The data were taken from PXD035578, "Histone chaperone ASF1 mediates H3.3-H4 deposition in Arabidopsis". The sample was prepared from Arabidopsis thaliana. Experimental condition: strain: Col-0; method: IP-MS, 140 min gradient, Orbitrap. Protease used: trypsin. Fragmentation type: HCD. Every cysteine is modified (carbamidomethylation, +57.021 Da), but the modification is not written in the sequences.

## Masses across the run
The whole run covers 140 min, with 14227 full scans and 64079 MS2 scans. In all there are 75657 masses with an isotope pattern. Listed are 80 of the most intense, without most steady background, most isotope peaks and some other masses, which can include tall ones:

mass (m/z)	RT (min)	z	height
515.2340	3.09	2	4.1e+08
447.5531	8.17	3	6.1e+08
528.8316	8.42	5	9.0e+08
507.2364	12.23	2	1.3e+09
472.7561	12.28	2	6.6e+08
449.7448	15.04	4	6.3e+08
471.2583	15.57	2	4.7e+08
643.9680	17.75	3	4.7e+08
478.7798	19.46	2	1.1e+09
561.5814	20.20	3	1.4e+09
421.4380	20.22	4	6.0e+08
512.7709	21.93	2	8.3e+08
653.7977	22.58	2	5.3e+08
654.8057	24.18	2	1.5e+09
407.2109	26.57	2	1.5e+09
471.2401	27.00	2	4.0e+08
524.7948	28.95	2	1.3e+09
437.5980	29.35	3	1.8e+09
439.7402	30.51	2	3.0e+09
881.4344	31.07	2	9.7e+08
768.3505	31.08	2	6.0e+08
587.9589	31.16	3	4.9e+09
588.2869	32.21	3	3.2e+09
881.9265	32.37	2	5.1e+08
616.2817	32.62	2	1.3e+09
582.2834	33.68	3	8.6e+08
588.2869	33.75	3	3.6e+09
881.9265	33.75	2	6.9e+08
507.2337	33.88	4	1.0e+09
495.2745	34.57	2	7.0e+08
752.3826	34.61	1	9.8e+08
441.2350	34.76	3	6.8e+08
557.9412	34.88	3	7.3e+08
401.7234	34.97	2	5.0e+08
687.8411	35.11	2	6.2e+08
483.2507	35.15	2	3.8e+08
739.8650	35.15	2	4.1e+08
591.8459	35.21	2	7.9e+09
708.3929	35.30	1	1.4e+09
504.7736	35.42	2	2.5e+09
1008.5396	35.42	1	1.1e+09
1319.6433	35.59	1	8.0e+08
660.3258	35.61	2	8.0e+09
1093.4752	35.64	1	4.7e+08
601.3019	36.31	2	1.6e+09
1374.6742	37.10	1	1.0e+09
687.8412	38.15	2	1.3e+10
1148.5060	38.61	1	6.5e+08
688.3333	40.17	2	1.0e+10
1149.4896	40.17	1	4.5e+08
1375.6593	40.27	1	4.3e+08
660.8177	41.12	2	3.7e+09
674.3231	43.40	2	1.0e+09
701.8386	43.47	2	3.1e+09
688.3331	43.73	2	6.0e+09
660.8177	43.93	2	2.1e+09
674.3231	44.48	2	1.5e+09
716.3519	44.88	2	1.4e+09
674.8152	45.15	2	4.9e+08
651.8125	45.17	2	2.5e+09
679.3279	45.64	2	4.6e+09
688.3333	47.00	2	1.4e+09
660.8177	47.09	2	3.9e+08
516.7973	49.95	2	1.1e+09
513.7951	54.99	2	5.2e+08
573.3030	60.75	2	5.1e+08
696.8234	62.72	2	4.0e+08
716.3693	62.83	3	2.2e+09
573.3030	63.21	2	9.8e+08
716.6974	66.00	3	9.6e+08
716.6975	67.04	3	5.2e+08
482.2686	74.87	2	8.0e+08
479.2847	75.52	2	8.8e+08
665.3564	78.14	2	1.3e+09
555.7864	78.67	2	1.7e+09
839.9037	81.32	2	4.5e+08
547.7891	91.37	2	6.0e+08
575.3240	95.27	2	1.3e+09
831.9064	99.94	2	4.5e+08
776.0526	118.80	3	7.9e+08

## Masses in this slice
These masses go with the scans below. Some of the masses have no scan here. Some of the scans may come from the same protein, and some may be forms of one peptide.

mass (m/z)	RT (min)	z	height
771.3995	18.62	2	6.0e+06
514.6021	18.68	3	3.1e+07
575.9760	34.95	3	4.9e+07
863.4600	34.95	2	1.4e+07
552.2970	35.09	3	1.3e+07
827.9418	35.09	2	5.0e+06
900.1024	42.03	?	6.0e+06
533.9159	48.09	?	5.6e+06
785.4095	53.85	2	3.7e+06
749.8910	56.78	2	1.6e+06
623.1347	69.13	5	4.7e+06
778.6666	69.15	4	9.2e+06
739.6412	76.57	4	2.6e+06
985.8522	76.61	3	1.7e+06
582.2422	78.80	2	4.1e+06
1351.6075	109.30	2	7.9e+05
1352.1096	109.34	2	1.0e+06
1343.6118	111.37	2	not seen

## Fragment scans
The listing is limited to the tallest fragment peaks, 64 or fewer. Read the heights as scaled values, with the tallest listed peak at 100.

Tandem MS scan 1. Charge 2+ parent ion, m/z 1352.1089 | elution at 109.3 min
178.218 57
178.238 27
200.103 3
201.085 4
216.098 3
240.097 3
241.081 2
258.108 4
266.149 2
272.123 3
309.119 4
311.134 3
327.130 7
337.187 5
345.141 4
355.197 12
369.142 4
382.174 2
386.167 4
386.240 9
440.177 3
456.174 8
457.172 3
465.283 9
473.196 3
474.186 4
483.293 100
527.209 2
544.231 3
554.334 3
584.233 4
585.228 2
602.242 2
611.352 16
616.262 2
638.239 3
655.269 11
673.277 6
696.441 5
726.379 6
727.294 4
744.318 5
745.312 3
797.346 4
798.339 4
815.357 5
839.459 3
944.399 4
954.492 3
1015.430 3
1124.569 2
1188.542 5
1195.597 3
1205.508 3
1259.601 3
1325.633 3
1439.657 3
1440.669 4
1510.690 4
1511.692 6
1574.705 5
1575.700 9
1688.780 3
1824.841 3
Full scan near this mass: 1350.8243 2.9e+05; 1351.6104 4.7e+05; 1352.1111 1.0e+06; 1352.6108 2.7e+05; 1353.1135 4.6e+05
Assigned peaks:
m/z 386.240: y4
m/z 483.293: y5
m/z 554.334: y6
m/z 611.352: y7
m/z 726.379: y8
m/z 839.459: y9
m/z 954.492: y10
m/z 1259.601: y13
m/z 1574.705: y16
m/z 345.141: b3
m/z 474.186: b4
m/z 602.242: b5
m/z 673.277: b6
m/z 744.318: b7
m/z 815.357: b8
m/z 944.399: b9
m/z 1015.430: b10
m/z 1195.597: y13-CH4SO
m/z 1439.657: y15-CH4SO
m/z 327.130: b3-H2O
m/z 456.174: b4-H2O
m/z 584.233: b5-H2O
m/z 655.269: b6-H2O
m/z 727.294: b7-NH3
m/z 797.346: b8-H2O
m/z 200.103: internal QA
m/z 201.085: internal AE
m/z 216.098: internal SQ
m/z 240.097: internal QE-H2O
m/z 258.108: internal QE
m/z 266.149: internal APP
m/z 272.123: internal AAE
m/z 337.187: internal APPA
m/z 386.167: internal QEQ
m/z 473.196: internal SQEQ
m/z 1440.669: y15-CH4SO M+1
m/z 1575.700: y16 M+1
Possible sequences:
  ESQEQAAAEAIADEASM[Oxidation]DIDGAPPAAK isolated at M+1 - 0.98
From: Coiled-coil domain-containing protein 86 (At2g31410, Q9SIC8)

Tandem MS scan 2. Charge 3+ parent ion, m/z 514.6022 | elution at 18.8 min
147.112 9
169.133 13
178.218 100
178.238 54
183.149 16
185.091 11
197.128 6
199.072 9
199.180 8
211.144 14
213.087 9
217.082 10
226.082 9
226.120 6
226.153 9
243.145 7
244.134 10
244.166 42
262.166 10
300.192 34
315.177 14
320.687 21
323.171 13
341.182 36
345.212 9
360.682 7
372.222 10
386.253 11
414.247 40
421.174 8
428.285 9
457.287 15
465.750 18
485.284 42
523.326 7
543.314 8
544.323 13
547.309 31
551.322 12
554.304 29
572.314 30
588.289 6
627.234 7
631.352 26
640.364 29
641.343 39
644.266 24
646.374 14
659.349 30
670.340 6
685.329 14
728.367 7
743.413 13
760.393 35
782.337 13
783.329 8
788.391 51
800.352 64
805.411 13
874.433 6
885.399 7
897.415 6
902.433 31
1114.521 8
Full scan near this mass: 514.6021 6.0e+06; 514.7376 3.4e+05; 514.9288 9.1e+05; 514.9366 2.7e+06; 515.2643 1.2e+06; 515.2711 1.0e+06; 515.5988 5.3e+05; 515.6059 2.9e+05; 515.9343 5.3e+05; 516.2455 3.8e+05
Assigned peaks:
m/z 300.192: y3
m/z 428.285: y4
m/z 543.314: y5
m/z 640.364: y6
m/z 320.687: y6 2+
m/z 315.177: b3
m/z 414.247: b4
m/z 485.284: b5
m/z 243.145: b5 2+
m/z 572.314: b6
m/z 659.349: b7
m/z 788.391: b8
m/z 902.433: b9
m/z 1114.521: b11
m/z 670.340: b13 2+
m/z 554.304: b6-H2O
m/z 641.343: b7-H2O
m/z 885.399: b9-NH3
m/z 386.253: a4
m/z 457.287: a5
m/z 544.323: a6
m/z 631.352: a7
m/z 760.393: a8
m/z 874.433: a9
m/z 341.182: internal PDK
m/z 551.322: internal PDKPI
Possible sequences:
  RSAVASSENPDKPIA - 0.99
From: Coiled-coil domain-containing protein 86 (At2g31410, Q9SIC8)

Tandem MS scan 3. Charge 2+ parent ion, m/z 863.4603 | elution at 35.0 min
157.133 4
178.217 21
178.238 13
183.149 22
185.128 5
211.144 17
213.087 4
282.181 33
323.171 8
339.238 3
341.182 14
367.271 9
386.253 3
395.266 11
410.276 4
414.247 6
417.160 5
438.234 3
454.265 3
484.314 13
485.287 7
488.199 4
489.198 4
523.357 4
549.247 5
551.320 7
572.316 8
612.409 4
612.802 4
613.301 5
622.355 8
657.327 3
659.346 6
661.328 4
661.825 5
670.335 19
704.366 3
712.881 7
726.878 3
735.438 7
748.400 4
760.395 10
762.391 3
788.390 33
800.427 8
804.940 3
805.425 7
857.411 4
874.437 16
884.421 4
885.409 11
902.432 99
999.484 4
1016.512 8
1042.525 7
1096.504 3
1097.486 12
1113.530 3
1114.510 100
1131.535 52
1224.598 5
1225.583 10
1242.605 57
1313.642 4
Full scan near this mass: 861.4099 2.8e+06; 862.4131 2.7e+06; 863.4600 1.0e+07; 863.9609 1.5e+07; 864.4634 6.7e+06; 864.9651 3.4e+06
Against scan 2, the neutral mass is about 184.12 Da heavier. Shared peaks include that scan's b4, b5, b6, b7, b8, b9, b11 and b13 2+. Moved by the same mass: scan 2's y3 to 484.314 (y5 here), y4 to 612.409 (y6 here).
Assigned peaks:
m/z 484.314: y5
m/z 612.409: y6
m/z 414.247: b4
m/z 485.287: b5
m/z 572.316: b6
m/z 659.346: b7
m/z 788.390: b8
m/z 902.432: b9
m/z 999.484: b10
m/z 1114.510: b11
m/z 1242.605: b12
m/z 670.335: b13 2+
m/z 726.878: b14 2+
m/z 762.391: b15 2+
m/z 185.128: y2-H2O
m/z 884.421: b9-H2O
m/z 885.409: b9-NH3
m/z 1096.504: b11-H2O
m/z 1097.486: b11-NH3
m/z 549.247: b11-NH3 2+
m/z 1224.598: b12-H2O
m/z 1225.583: b12-NH3
m/z 612.802: b12-H2O 2+
m/z 613.301: b12-NH3 2+
m/z 661.328: b13-H2O 2+
m/z 661.825: b13-NH3 2+
m/z 386.253: a4
m/z 760.395: a8
m/z 874.437: a9
m/z 183.149: internal PI-CO
m/z 211.144: internal PI
m/z 213.087: internal PD
m/z 282.181: internal PIA
m/z 339.238: internal KPI
m/z 341.182: internal PDK
m/z 395.266: internal PIAL
m/z 410.276: internal KPIA
m/z 438.234: internal PDKP
m/z 454.265: internal DKPI
m/z 551.320: internal PDKPI
m/z 622.355: internal PDKPIA
Possible sequences:
  RSAVASSENPDKPIALA - 0.99
From: Coiled-coil domain-containing protein 86 (At2g31410, Q9SIC8)

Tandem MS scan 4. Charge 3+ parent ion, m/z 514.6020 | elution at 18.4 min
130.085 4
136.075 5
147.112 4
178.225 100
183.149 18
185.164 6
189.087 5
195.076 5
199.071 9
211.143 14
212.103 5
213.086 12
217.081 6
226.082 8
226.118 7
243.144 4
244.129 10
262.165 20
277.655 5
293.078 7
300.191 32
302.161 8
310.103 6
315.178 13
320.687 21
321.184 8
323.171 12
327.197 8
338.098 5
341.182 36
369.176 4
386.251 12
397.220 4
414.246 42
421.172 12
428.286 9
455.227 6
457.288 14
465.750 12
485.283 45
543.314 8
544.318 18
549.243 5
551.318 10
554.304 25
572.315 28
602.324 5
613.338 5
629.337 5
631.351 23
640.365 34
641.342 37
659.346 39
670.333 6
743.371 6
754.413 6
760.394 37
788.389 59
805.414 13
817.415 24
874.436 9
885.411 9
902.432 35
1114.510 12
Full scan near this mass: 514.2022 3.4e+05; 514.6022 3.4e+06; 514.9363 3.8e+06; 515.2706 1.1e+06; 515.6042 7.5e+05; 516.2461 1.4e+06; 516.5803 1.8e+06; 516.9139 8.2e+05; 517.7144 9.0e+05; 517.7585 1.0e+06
Same precursor as scan 2 and at about the same time. The peaks in common include that scan's b9, b11, b13 2+, y3, y4, y5, y6 and y6 2+.
Assigned peaks:
m/z 300.191: y3
m/z 428.286: y4
m/z 543.314: y5
m/z 640.365: y6
m/z 320.687: y6 2+
m/z 754.413: y7
m/z 315.178: b3
m/z 414.246: b4
m/z 485.283: b5
m/z 243.144: b5 2+
m/z 572.315: b6
m/z 659.346: b7
m/z 788.389: b8
m/z 902.432: b9
m/z 1114.510: b11
m/z 670.333: b13 2+
m/z 397.220: b4-NH3
m/z 554.304: b6-H2O
m/z 277.655: b6-H2O 2+
m/z 641.342: b7-H2O
m/z 885.411: b9-NH3
m/z 549.243: b11-NH3 2+
m/z 386.251: a4
m/z 457.288: a5
m/z 544.318: a6
m/z 631.351: a7
m/z 760.394: a8
m/z 874.436: a9
m/z 183.149: internal PI-CO
m/z 189.087: internal SE-CO
m/z 199.071: internal SE-H2O
m/z 211.143: internal PI
m/z 212.103: internal NP
m/z 213.086: internal PD
m/z 217.081: internal SE
m/z 244.129: internal DK
m/z 341.182: internal PDK
m/z 455.227: internal NPDK
m/z 551.318: internal PDKPI
Possible sequences:
  RSAVASSENPDKPIA - 0.99
From: Coiled-coil domain-containing protein 86 (At2g31410, Q9SIC8)

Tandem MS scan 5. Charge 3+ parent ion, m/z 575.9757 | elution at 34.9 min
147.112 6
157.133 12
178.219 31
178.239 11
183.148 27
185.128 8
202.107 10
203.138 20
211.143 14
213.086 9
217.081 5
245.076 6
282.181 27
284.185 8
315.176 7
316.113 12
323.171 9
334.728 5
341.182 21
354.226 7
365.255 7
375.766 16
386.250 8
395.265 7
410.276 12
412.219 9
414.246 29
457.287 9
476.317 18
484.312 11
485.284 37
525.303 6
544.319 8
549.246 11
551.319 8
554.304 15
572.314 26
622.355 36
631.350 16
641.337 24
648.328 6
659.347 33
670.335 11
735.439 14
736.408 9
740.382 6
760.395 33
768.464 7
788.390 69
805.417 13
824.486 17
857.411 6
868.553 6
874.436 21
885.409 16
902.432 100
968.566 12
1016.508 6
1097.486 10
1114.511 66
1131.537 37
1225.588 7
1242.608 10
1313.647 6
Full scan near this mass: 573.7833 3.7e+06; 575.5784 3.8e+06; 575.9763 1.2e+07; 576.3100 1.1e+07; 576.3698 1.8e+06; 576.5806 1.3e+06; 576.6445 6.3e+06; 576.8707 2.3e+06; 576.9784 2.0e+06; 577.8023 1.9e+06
The same neutral mass as scan 3, at another charge and at about the same time. Recurring here: scan 3's b6, b7, b8, b9, b11, b12, b13 2+ and y5.
Assigned peaks:
m/z 203.138: y2
m/z 484.312: y5
m/z 824.486: y8
m/z 315.176: b3
m/z 414.246: b4
m/z 485.284: b5
m/z 572.314: b6
m/z 659.347: b7
m/z 788.390: b8
m/z 902.432: b9
m/z 1114.511: b11
m/z 1242.608: b12
m/z 670.335: b13 2+
m/z 185.128: y2-H2O
m/z 648.328: y13-NH3 2+
m/z 554.304: b6-H2O
m/z 641.337: b7-H2O
m/z 885.409: b9-NH3
m/z 1097.486: b11-NH3
m/z 549.246: b11-NH3 2+
m/z 1225.588: b12-NH3
m/z 386.250: a4
m/z 457.287: a5
m/z 544.319: a6
m/z 631.350: a7
m/z 760.395: a8
m/z 874.436: a9
m/z 183.148: internal PI-CO
m/z 211.143: internal PI
m/z 213.086: internal PD
m/z 217.081: internal SE
m/z 282.181: internal PIA
m/z 341.182: internal PDK
m/z 395.265: internal PIAL
m/z 410.276: internal KPIA
m/z 551.319: internal PDKPI
m/z 622.355: internal PDKPIA
Possible sequences:
  RSAVASSENPDKPIALA - 0.99
From: Coiled-coil domain-containing protein 86 (At2g31410, Q9SIC8)

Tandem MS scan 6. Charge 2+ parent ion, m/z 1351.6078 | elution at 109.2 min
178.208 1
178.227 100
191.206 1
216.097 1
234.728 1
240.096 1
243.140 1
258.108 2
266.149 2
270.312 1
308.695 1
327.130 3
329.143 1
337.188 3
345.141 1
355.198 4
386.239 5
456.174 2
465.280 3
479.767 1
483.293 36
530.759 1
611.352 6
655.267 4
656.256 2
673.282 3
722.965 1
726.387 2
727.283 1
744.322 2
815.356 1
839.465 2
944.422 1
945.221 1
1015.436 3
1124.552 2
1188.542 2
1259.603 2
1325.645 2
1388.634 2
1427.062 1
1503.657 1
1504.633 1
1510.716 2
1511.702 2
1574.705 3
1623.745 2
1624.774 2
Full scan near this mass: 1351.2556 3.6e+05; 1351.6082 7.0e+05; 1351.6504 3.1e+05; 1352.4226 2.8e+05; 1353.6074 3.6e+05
Assigned peaks:
m/z 386.239: y4
m/z 483.293: y5
m/z 611.352: y7
m/z 726.387: y8
m/z 839.465: y9
m/z 1188.542: y12
m/z 1259.603: y13
m/z 1388.634: y14
m/z 1503.657: y15
m/z 1574.705: y16
m/z 944.422: y19 2+
m/z 345.141: b3
m/z 673.282: b6
m/z 744.322: b7
m/z 815.356: b8
m/z 1015.436: b10
m/z 327.130: b3-H2O
m/z 456.174: b4-H2O
m/z 655.267: b6-H2O
m/z 656.256: b6-NH3
m/z 727.283: b7-NH3
m/z 266.149: internal APP
m/z 337.188: internal APPA
Possible sequences:
  ESQEQAAAEAIADEASM[Oxidation]DIDGAPPAAK - 0.99
From: Coiled-coil domain-containing protein 86 (At2g31410, Q9SIC8)

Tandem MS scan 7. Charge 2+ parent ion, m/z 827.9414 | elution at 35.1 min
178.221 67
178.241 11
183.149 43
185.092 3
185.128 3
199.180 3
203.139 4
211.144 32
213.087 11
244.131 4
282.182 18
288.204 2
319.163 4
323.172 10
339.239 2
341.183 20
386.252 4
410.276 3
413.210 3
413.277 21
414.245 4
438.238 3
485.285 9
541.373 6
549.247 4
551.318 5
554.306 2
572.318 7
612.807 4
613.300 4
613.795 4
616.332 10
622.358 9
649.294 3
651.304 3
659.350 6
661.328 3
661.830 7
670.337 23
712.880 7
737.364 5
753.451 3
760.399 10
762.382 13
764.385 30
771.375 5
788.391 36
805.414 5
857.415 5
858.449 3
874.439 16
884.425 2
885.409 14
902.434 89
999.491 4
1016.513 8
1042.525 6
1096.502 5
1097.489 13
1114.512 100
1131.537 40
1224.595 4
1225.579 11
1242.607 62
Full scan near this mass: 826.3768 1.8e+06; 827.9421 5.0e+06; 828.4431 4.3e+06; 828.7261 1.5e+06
Against scan 5, this peptide measures about 71.04 Da lighter. Recurring here: that scan's b5, b6, b7, b8, b9, b11, b12 and b13 2+. Moved by the same mass: that scan's y5 to 413.277 (y4 here), y8 to 753.451 (y7 here).
Assigned peaks:
m/z 203.139: y2
m/z 413.277: y4
m/z 541.373: y5
m/z 753.451: y7
m/z 414.245: b4
m/z 485.285: b5
m/z 572.318: b6
m/z 659.350: b7
m/z 788.391: b8
m/z 902.434: b9
m/z 999.491: b10
m/z 1114.512: b11
m/z 1242.607: b12
m/z 670.337: b13 2+
m/z 185.128: y2-H2O
m/z 554.306: b6-H2O
m/z 771.375: b8-NH3
m/z 884.425: b9-H2O
m/z 885.409: b9-NH3
m/z 1096.502: b11-H2O
m/z 1097.489: b11-NH3
m/z 549.247: b11-NH3 2+
m/z 1224.595: b12-H2O
m/z 1225.579: b12-NH3
m/z 612.807: b12-H2O 2+
m/z 613.300: b12-NH3 2+
m/z 661.328: b13-H2O 2+
m/z 661.830: b13-NH3 2+
m/z 386.252: a4
m/z 760.399: a8
m/z 874.439: a9
m/z 183.149: internal PI-CO
m/z 185.092: internal PD-CO
m/z 211.144: internal PI
m/z 213.087: internal PD
m/z 244.131: internal DK
m/z 282.182: internal PIA
m/z 339.239: internal KPI
m/z 341.183: internal PDK
m/z 410.276: internal KPIA
m/z 438.238: internal PDKP
m/z 551.318: internal PDKPI
m/z 622.358: internal PDKPIA
Possible sequences:
  RSAVASSENPDKPIAL - 0.99
From: Coiled-coil domain-containing protein 86 (At2g31410, Q9SIC8)

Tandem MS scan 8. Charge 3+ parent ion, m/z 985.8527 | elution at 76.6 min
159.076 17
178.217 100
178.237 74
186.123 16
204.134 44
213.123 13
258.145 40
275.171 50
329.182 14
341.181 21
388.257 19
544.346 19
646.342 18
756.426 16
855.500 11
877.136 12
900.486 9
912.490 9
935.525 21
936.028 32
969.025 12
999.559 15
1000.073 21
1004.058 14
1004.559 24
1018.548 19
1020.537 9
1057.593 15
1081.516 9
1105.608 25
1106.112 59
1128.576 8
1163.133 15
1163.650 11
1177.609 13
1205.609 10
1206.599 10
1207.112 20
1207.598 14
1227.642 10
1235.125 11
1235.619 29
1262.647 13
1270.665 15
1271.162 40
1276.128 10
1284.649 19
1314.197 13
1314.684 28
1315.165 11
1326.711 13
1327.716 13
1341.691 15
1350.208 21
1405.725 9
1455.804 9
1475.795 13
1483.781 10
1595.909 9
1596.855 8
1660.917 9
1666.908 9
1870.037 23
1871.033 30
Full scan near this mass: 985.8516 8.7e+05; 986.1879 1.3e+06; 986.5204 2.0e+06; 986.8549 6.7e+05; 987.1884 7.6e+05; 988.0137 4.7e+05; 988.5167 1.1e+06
Assigned peaks:
m/z 204.134: y2
m/z 275.171: y3
m/z 388.257: y4
m/z 544.346: y6
m/z 1020.537: y10
m/z 1475.795: y14
m/z 1870.037: y18
m/z 935.525: y18 2+
m/z 999.559: y19 2+
m/z 1105.608: y21 2+
m/z 1270.665: y24 2+
m/z 1314.197: y25 2+
m/z 159.076: b2
m/z 258.145: b3
m/z 329.182: b4
m/z 1206.599: b23 2+
m/z 1235.125: b24 2+
m/z 1284.649: b25 2+
m/z 186.123: y2-H2O
m/z 1276.128: b25-NH3 2+
m/z 341.181: internal PDK
m/z 936.028: y18 2+ M+1
m/z 1106.112: y21 2+ M+1
m/z 1207.112: b23 2+ M+1
m/z 1235.619: b24 2+ M+1
m/z 1271.162: y24 2+ M+1
m/z 1871.033: y18 M+1
Possible sequences:
  SAVASSENPDKPIALAVERPTYDGVIAGK - 0.99
From: Coiled-coil domain-containing protein 86 (At2g31410, Q9SIC8)

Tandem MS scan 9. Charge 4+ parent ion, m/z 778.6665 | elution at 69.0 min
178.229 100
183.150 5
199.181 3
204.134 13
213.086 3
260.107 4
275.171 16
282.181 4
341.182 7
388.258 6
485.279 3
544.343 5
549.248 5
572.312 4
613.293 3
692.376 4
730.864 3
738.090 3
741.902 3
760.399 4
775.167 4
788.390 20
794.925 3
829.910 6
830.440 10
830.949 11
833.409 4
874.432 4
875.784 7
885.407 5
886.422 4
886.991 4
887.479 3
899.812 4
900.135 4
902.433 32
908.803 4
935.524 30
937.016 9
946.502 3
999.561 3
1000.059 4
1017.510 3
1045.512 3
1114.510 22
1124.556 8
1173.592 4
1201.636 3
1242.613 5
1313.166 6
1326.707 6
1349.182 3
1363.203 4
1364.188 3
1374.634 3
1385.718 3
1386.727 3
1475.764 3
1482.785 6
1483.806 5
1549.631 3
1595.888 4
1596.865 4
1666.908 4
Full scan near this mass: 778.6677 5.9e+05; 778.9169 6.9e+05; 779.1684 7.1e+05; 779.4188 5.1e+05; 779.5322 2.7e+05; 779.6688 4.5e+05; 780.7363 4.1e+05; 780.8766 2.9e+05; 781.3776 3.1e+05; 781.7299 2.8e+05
Against scan 8, the neutral mass is about 156.10 Da heavier. The peaks in common include that scan's y2, y3, y4, y6, y14, y18 2+ and y19 2+. Moved by the same mass, divided by the ion's charge: that scan's b4 to 485.279 (b5 here), b24 2+ to 1313.166 (b25 2+ here).
Assigned peaks:
m/z 204.134: y2
m/z 275.171: y3
m/z 388.258: y4
m/z 544.343: y6
m/z 1475.764: y14
m/z 794.925: y15 2+
m/z 886.991: y17 2+
m/z 935.524: y18 2+
m/z 999.561: y19 2+
m/z 900.135: y26 3+
m/z 485.279: b5
m/z 572.312: b6
m/z 788.390: b8
m/z 902.433: b9
m/z 1114.510: b11
m/z 1242.613: b12
m/z 1313.166: b25 2+
m/z 875.784: b25 3+
m/z 908.803: b26 3+
m/z 946.502: b27 3+
m/z 1386.727: y13-H2O
m/z 885.407: b9-NH3
m/z 549.248: b11-NH3 2+
m/z 613.293: b12-NH3 2+
m/z 760.399: a8
m/z 874.432: a9
m/z 213.086: internal PD
m/z 282.181: internal PIA
m/z 341.182: internal PDK
m/z 1000.059: y19 2+ M+1
Possible sequences:
  RSAVASSENPDKPIALAVERPTYDGVIAGK - 0.99
From: Coiled-coil domain-containing protein 86 (At2g31410, Q9SIC8)

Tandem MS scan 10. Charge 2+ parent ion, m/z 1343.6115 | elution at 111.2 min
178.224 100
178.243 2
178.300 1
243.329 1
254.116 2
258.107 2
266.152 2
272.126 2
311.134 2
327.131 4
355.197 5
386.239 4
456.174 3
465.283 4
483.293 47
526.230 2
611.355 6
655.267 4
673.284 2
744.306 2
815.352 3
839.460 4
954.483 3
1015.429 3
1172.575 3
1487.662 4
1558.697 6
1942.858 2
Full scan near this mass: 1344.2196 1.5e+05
Relative to scan 6, this peptide measures about 15.99 Da lighter. Recurring here: that scan's b6, b7, b8, b10, y4, y5, y7 and y9. Moved by the same mass: that scan's y12 to 1172.575, y15 to 1487.662, y16 to 1558.697.
Assigned peaks:
m/z 386.239: y4
m/z 483.293: y5
m/z 611.355: y7
m/z 839.460: y9
m/z 954.483: y10
m/z 1172.575: y12
m/z 1487.662: y15
m/z 1558.697: y16
m/z 673.284: b6
m/z 744.306: b7
m/z 815.352: b8
m/z 1015.429: b10
m/z 327.131: b3-H2O
m/z 456.174: b4-H2O
m/z 655.267: b6-H2O
m/z 1942.858: b19-H2O
m/z 258.107: internal QE
m/z 272.126: internal AAE
Possible sequences:
  ESQEQAAAEAIADEASMDIDGAPPAAK - 0.90
From: Coiled-coil domain-containing protein 86 (At2g31410, Q9SIC8)

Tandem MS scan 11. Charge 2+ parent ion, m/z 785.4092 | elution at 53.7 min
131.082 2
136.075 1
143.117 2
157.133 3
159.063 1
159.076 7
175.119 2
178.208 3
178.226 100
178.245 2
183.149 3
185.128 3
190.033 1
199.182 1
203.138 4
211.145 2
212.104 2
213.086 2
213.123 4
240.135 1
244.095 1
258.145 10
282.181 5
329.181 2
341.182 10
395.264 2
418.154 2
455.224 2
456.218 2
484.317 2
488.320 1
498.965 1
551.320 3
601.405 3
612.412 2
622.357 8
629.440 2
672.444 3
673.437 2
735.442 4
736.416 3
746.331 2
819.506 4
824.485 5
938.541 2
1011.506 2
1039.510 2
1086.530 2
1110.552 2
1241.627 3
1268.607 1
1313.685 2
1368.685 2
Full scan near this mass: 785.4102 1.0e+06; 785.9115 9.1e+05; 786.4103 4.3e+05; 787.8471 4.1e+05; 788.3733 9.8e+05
Against scan 5, the neutral mass is about 156.10 Da lighter. Recurring here: that scan's y2, y5 and y8. Moved by the same mass: scan 5's b3 to 159.076 (b2 here), b4 to 258.145 (b3 here), b5 to 329.181 (b4 here), b9 to 746.331 (b8 here).
Assigned peaks:
m/z 203.138: y2
m/z 484.317: y5
m/z 612.412: y6
m/z 824.485: y8
m/z 938.541: y9
m/z 1241.627: y12
m/z 159.076: b2
m/z 258.145: b3
m/z 329.181: b4
m/z 746.331: b8
m/z 185.128: y2-H2O
m/z 240.135: b3-H2O
m/z 131.082: a2
Possible sequences:
  SAVASSENPDKPIALA - 0.99
From: Coiled-coil domain-containing protein 86 (At2g31410, Q9SIC8)

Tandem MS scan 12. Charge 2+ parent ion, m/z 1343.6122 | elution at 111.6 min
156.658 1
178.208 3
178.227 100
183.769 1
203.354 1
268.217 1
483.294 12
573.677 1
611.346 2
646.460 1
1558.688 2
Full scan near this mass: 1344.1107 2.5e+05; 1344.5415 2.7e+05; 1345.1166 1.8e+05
Same precursor as scan 10 and at about the same time. Recurring here: that scan's y5, y7 and y16.
Assigned peaks:
m/z 483.294: y5
m/z 611.346: y7
m/z 1558.688: y16
Possible sequences:
  ESQEQAAAEAIADEASMDIDGAPPAAK - 0.60
From: Coiled-coil domain-containing protein 86 (At2g31410, Q9SIC8), if the peptide is right

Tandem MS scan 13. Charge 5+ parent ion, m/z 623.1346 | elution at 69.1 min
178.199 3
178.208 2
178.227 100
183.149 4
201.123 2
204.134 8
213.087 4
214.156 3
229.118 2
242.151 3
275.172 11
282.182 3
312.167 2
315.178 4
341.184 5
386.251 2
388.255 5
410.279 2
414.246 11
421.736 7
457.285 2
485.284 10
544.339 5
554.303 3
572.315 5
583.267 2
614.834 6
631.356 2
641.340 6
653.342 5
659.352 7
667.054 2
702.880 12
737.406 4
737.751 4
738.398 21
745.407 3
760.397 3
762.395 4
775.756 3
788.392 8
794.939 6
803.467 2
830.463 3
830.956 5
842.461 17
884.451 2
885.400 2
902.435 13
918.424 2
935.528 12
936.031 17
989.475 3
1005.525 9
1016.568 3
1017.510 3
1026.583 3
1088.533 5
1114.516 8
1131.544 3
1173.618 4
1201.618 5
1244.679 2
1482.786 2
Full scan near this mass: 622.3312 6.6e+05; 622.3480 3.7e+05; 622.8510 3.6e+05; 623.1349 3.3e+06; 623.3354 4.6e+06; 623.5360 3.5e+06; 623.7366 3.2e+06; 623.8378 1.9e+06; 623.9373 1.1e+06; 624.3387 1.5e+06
The same neutral mass as scan 9, at another charge and at about the same time. The peaks in common include that scan's b9, b11, y2, y3, y4, y6, y15 2+ and y18 2+.
Assigned peaks:
m/z 204.134: y2
m/z 275.172: y3
m/z 388.255: y4
m/z 544.339: y6
m/z 653.342: y12 2+
m/z 702.880: y13 2+
m/z 738.398: y14 2+
m/z 794.939: y15 2+
m/z 830.463: y16 2+
m/z 935.528: y18 2+
m/z 737.406: y21 3+
m/z 315.178: b3
m/z 414.246: b4
m/z 485.284: b5
m/z 572.315: b6
m/z 659.352: b7
m/z 788.392: b8
m/z 902.435: b9
m/z 1114.516: b11
m/z 762.395: b15 2+
m/z 554.303: b6-H2O
m/z 641.340: b7-H2O
m/z 885.400: b9-NH3
m/z 386.251: a4
m/z 631.356: a7
m/z 760.397: a8
m/z 201.123: internal VE-CO
m/z 213.087: internal PD
m/z 229.118: internal VE
m/z 242.151: internal AVA
m/z 282.182: internal PIA
m/z 341.184: internal PDK
m/z 410.279: internal KPIA
m/z 936.031: y18 2+ M+1
Possible sequences:
  RSAVASSENPDKPIALAVERPTYDGVIAGK - 0.99
From: Coiled-coil domain-containing protein 86 (At2g31410, Q9SIC8)

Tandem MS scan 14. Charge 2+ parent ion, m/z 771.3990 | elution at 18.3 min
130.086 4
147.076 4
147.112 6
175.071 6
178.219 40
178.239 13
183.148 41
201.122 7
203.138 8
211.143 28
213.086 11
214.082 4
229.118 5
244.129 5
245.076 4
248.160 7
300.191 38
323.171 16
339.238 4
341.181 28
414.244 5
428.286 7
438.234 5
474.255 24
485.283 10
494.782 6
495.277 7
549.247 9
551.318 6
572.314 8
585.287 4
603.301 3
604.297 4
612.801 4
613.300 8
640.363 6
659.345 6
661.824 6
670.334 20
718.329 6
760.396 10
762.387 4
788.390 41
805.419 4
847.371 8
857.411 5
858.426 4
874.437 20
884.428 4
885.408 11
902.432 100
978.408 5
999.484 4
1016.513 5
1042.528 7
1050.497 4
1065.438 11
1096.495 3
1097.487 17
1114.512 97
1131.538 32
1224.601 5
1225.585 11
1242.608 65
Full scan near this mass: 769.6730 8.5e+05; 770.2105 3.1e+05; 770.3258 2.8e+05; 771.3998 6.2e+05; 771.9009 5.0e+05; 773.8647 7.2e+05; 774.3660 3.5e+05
Same neutral mass as scan 4, in a different charge state and at about the same time. Shared peaks include that scan's b7, b8, b9, b11, b13 2+, y3, y4 and y6.
Assigned peaks:
m/z 203.138: y2
m/z 300.191: y3
m/z 428.286: y4
m/z 640.363: y6
m/z 414.244: b4
m/z 485.283: b5
m/z 572.314: b6
m/z 659.345: b7
m/z 788.390: b8
m/z 902.432: b9
m/z 999.484: b10
m/z 1114.512: b11
m/z 1242.608: b12
m/z 670.334: b13 2+
m/z 884.428: b9-H2O
m/z 885.408: b9-NH3
m/z 1096.495: b11-H2O
m/z 1097.487: b11-NH3
m/z 549.247: b11-NH3 2+
m/z 1224.601: b12-H2O
m/z 1225.585: b12-NH3
m/z 612.801: b12-H2O 2+
m/z 661.824: b13-NH3 2+
m/z 760.396: a8
m/z 874.437: a9
m/z 762.387: parent-H2O 2+
m/z 147.076: internal SS-CO
m/z 175.071: internal SS
m/z 183.148: internal PI-CO
m/z 211.143: internal PI
m/z 213.086: internal PD
m/z 244.129: internal DK
m/z 339.238: internal KPI
m/z 341.181: internal PDK
m/z 438.234: internal PDKP
m/z 551.318: internal PDKPI
Possible sequences:
  RSAVASSENPDKPIA - 0.99
From: Coiled-coil domain-containing protein 86 (At2g31410, Q9SIC8)

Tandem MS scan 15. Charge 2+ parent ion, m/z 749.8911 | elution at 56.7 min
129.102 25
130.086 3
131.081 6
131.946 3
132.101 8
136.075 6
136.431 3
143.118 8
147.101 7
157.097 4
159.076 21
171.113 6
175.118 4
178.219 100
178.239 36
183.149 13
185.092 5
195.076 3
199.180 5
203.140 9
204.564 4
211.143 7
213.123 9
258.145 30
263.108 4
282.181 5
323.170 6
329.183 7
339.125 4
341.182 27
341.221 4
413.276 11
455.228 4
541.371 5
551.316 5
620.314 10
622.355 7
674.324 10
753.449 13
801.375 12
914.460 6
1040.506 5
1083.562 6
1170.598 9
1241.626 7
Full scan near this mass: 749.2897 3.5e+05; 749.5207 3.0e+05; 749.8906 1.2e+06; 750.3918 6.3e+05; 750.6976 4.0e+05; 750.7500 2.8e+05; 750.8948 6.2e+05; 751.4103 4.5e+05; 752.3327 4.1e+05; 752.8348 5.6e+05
Against scan 11, the neutral mass is about 71.04 Da lighter. The peaks in common include scan 11's b2, b3 and b4. Shifted by that mass: scan 11's y2 to 132.101 (y1 here), y5 to 413.276 (y4 here), y6 to 541.371 (y5 here), y8 to 753.449 (y7 here), y12 to 1170.598 (y11 here).
Assigned peaks:
m/z 132.101: y1
m/z 203.140: y2
m/z 413.276: y4
m/z 541.371: y5
m/z 753.449: y7
m/z 1083.562: y10
m/z 1170.598: y11
m/z 1241.626: y12
m/z 159.076: b2
m/z 258.145: b3
m/z 329.183: b4
m/z 131.081: a2
m/z 282.181: internal PIA
m/z 341.182: internal PDK
m/z 455.228: internal NPDK
m/z 551.316: internal PDKPI
m/z 622.355: internal PDKPIA
Possible sequences:
  SAVASSENPDKPIAL - 0.99
From: Coiled-coil domain-containing protein 86 (At2g31410, Q9SIC8)

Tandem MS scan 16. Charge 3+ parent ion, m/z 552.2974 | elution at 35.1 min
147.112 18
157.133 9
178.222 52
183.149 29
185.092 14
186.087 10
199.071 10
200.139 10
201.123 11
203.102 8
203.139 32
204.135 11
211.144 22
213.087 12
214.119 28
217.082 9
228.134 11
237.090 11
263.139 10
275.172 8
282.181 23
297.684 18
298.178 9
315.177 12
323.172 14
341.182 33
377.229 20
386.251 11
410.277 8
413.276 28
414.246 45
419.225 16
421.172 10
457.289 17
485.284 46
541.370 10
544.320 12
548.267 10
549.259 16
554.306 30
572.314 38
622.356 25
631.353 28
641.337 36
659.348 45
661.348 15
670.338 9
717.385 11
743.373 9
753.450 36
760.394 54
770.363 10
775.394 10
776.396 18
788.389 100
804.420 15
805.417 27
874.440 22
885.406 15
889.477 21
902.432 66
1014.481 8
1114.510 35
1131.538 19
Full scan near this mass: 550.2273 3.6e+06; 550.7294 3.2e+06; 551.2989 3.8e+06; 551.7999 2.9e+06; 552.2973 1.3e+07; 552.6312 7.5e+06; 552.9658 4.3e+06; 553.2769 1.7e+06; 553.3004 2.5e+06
Same neutral mass as scan 7, at another charge and at about the same time. Shared peaks include that scan's b8, b9, b11, b13 2+, y2, y4, y5 and y7.
Assigned peaks:
m/z 203.139: y2
m/z 413.276: y4
m/z 541.370: y5
m/z 753.450: y7
m/z 377.229: y7 2+
m/z 315.177: b3
m/z 414.246: b4
m/z 485.284: b5
m/z 572.314: b6
m/z 659.348: b7
m/z 788.389: b8
m/z 902.432: b9
m/z 1114.510: b11
m/z 670.338: b13 2+
m/z 554.306: b6-H2O
m/z 641.337: b7-H2O
m/z 885.406: b9-NH3
m/z 386.251: a4
m/z 457.289: a5
m/z 544.320: a6
m/z 631.353: a7
m/z 760.394: a8
m/z 874.440: a9
m/z 183.149: internal PI-CO
m/z 185.092: internal PD-CO
m/z 199.071: internal SE-H2O
m/z 211.144: internal PI
m/z 213.087: internal PD
m/z 217.082: internal SE
m/z 282.181: internal PIA
m/z 341.182: internal PDK
m/z 410.277: internal KPIA
m/z 622.356: internal PDKPIA
Possible sequences:
  RSAVASSENPDKPIAL - 0.99
From: Coiled-coil domain-containing protein 86 (At2g31410, Q9SIC8)

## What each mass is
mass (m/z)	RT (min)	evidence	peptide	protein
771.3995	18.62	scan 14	RSAVASSENPDKPIA	Coiled-coil domain-containing protein 86 (Q9SIC8)
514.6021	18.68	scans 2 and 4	RSAVASSENPDKPIA	Coiled-coil domain-containing protein 86 (Q9SIC8)
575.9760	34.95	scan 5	RSAVASSENPDKPIALA	Coiled-coil domain-containing protein 86 (Q9SIC8)
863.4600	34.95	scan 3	RSAVASSENPDKPIALA	Coiled-coil domain-containing protein 86 (Q9SIC8)
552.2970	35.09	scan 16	RSAVASSENPDKPIAL	Coiled-coil domain-containing protein 86 (Q9SIC8)
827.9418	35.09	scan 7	RSAVASSENPDKPIAL	Coiled-coil domain-containing protein 86 (Q9SIC8)
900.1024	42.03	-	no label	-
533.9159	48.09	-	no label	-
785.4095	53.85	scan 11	SAVASSENPDKPIALA	Coiled-coil domain-containing protein 86 (Q9SIC8)
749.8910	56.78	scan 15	SAVASSENPDKPIAL	Coiled-coil domain-containing protein 86 (Q9SIC8)
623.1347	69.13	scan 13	RSAVASSENPDKPIALAVERPTYDGVIAGK	Coiled-coil domain-containing protein 86 (Q9SIC8)
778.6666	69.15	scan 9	RSAVASSENPDKPIALAVERPTYDGVIAGK	Coiled-coil domain-containing protein 86 (Q9SIC8)
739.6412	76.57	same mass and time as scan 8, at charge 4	SAVASSENPDKPIALAVERPTYDGVIAGK	Coiled-coil domain-containing protein 86 (Q9SIC8)
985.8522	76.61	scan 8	SAVASSENPDKPIALAVERPTYDGVIAGK	Coiled-coil domain-containing protein 86 (Q9SIC8)
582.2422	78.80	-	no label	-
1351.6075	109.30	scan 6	ESQEQAAAEAIADEASM[Oxidation]DIDGAPPAAK	Coiled-coil domain-containing protein 86 (Q9SIC8)
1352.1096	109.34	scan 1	ESQEQAAAEAIADEASM[Oxidation]DIDGAPPAAK isolated at M+1	Coiled-coil domain-containing protein 86 (Q9SIC8)
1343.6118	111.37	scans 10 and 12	ESQEQAAAEAIADEASMDIDGAPPAAK	Coiled-coil domain-containing protein 86 (Q9SIC8)

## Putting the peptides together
- Scans 1, 2, 3, 4, 5, 6, 7, 8, 9, 10, 11, 13, 14, 15 and 16: 8 peptides of Coiled-coil domain-containing protein 86 (At2g31410, Q9SIC8). These scans cover residues 24-80 of its 199 residues. Scan 12 may belong here too.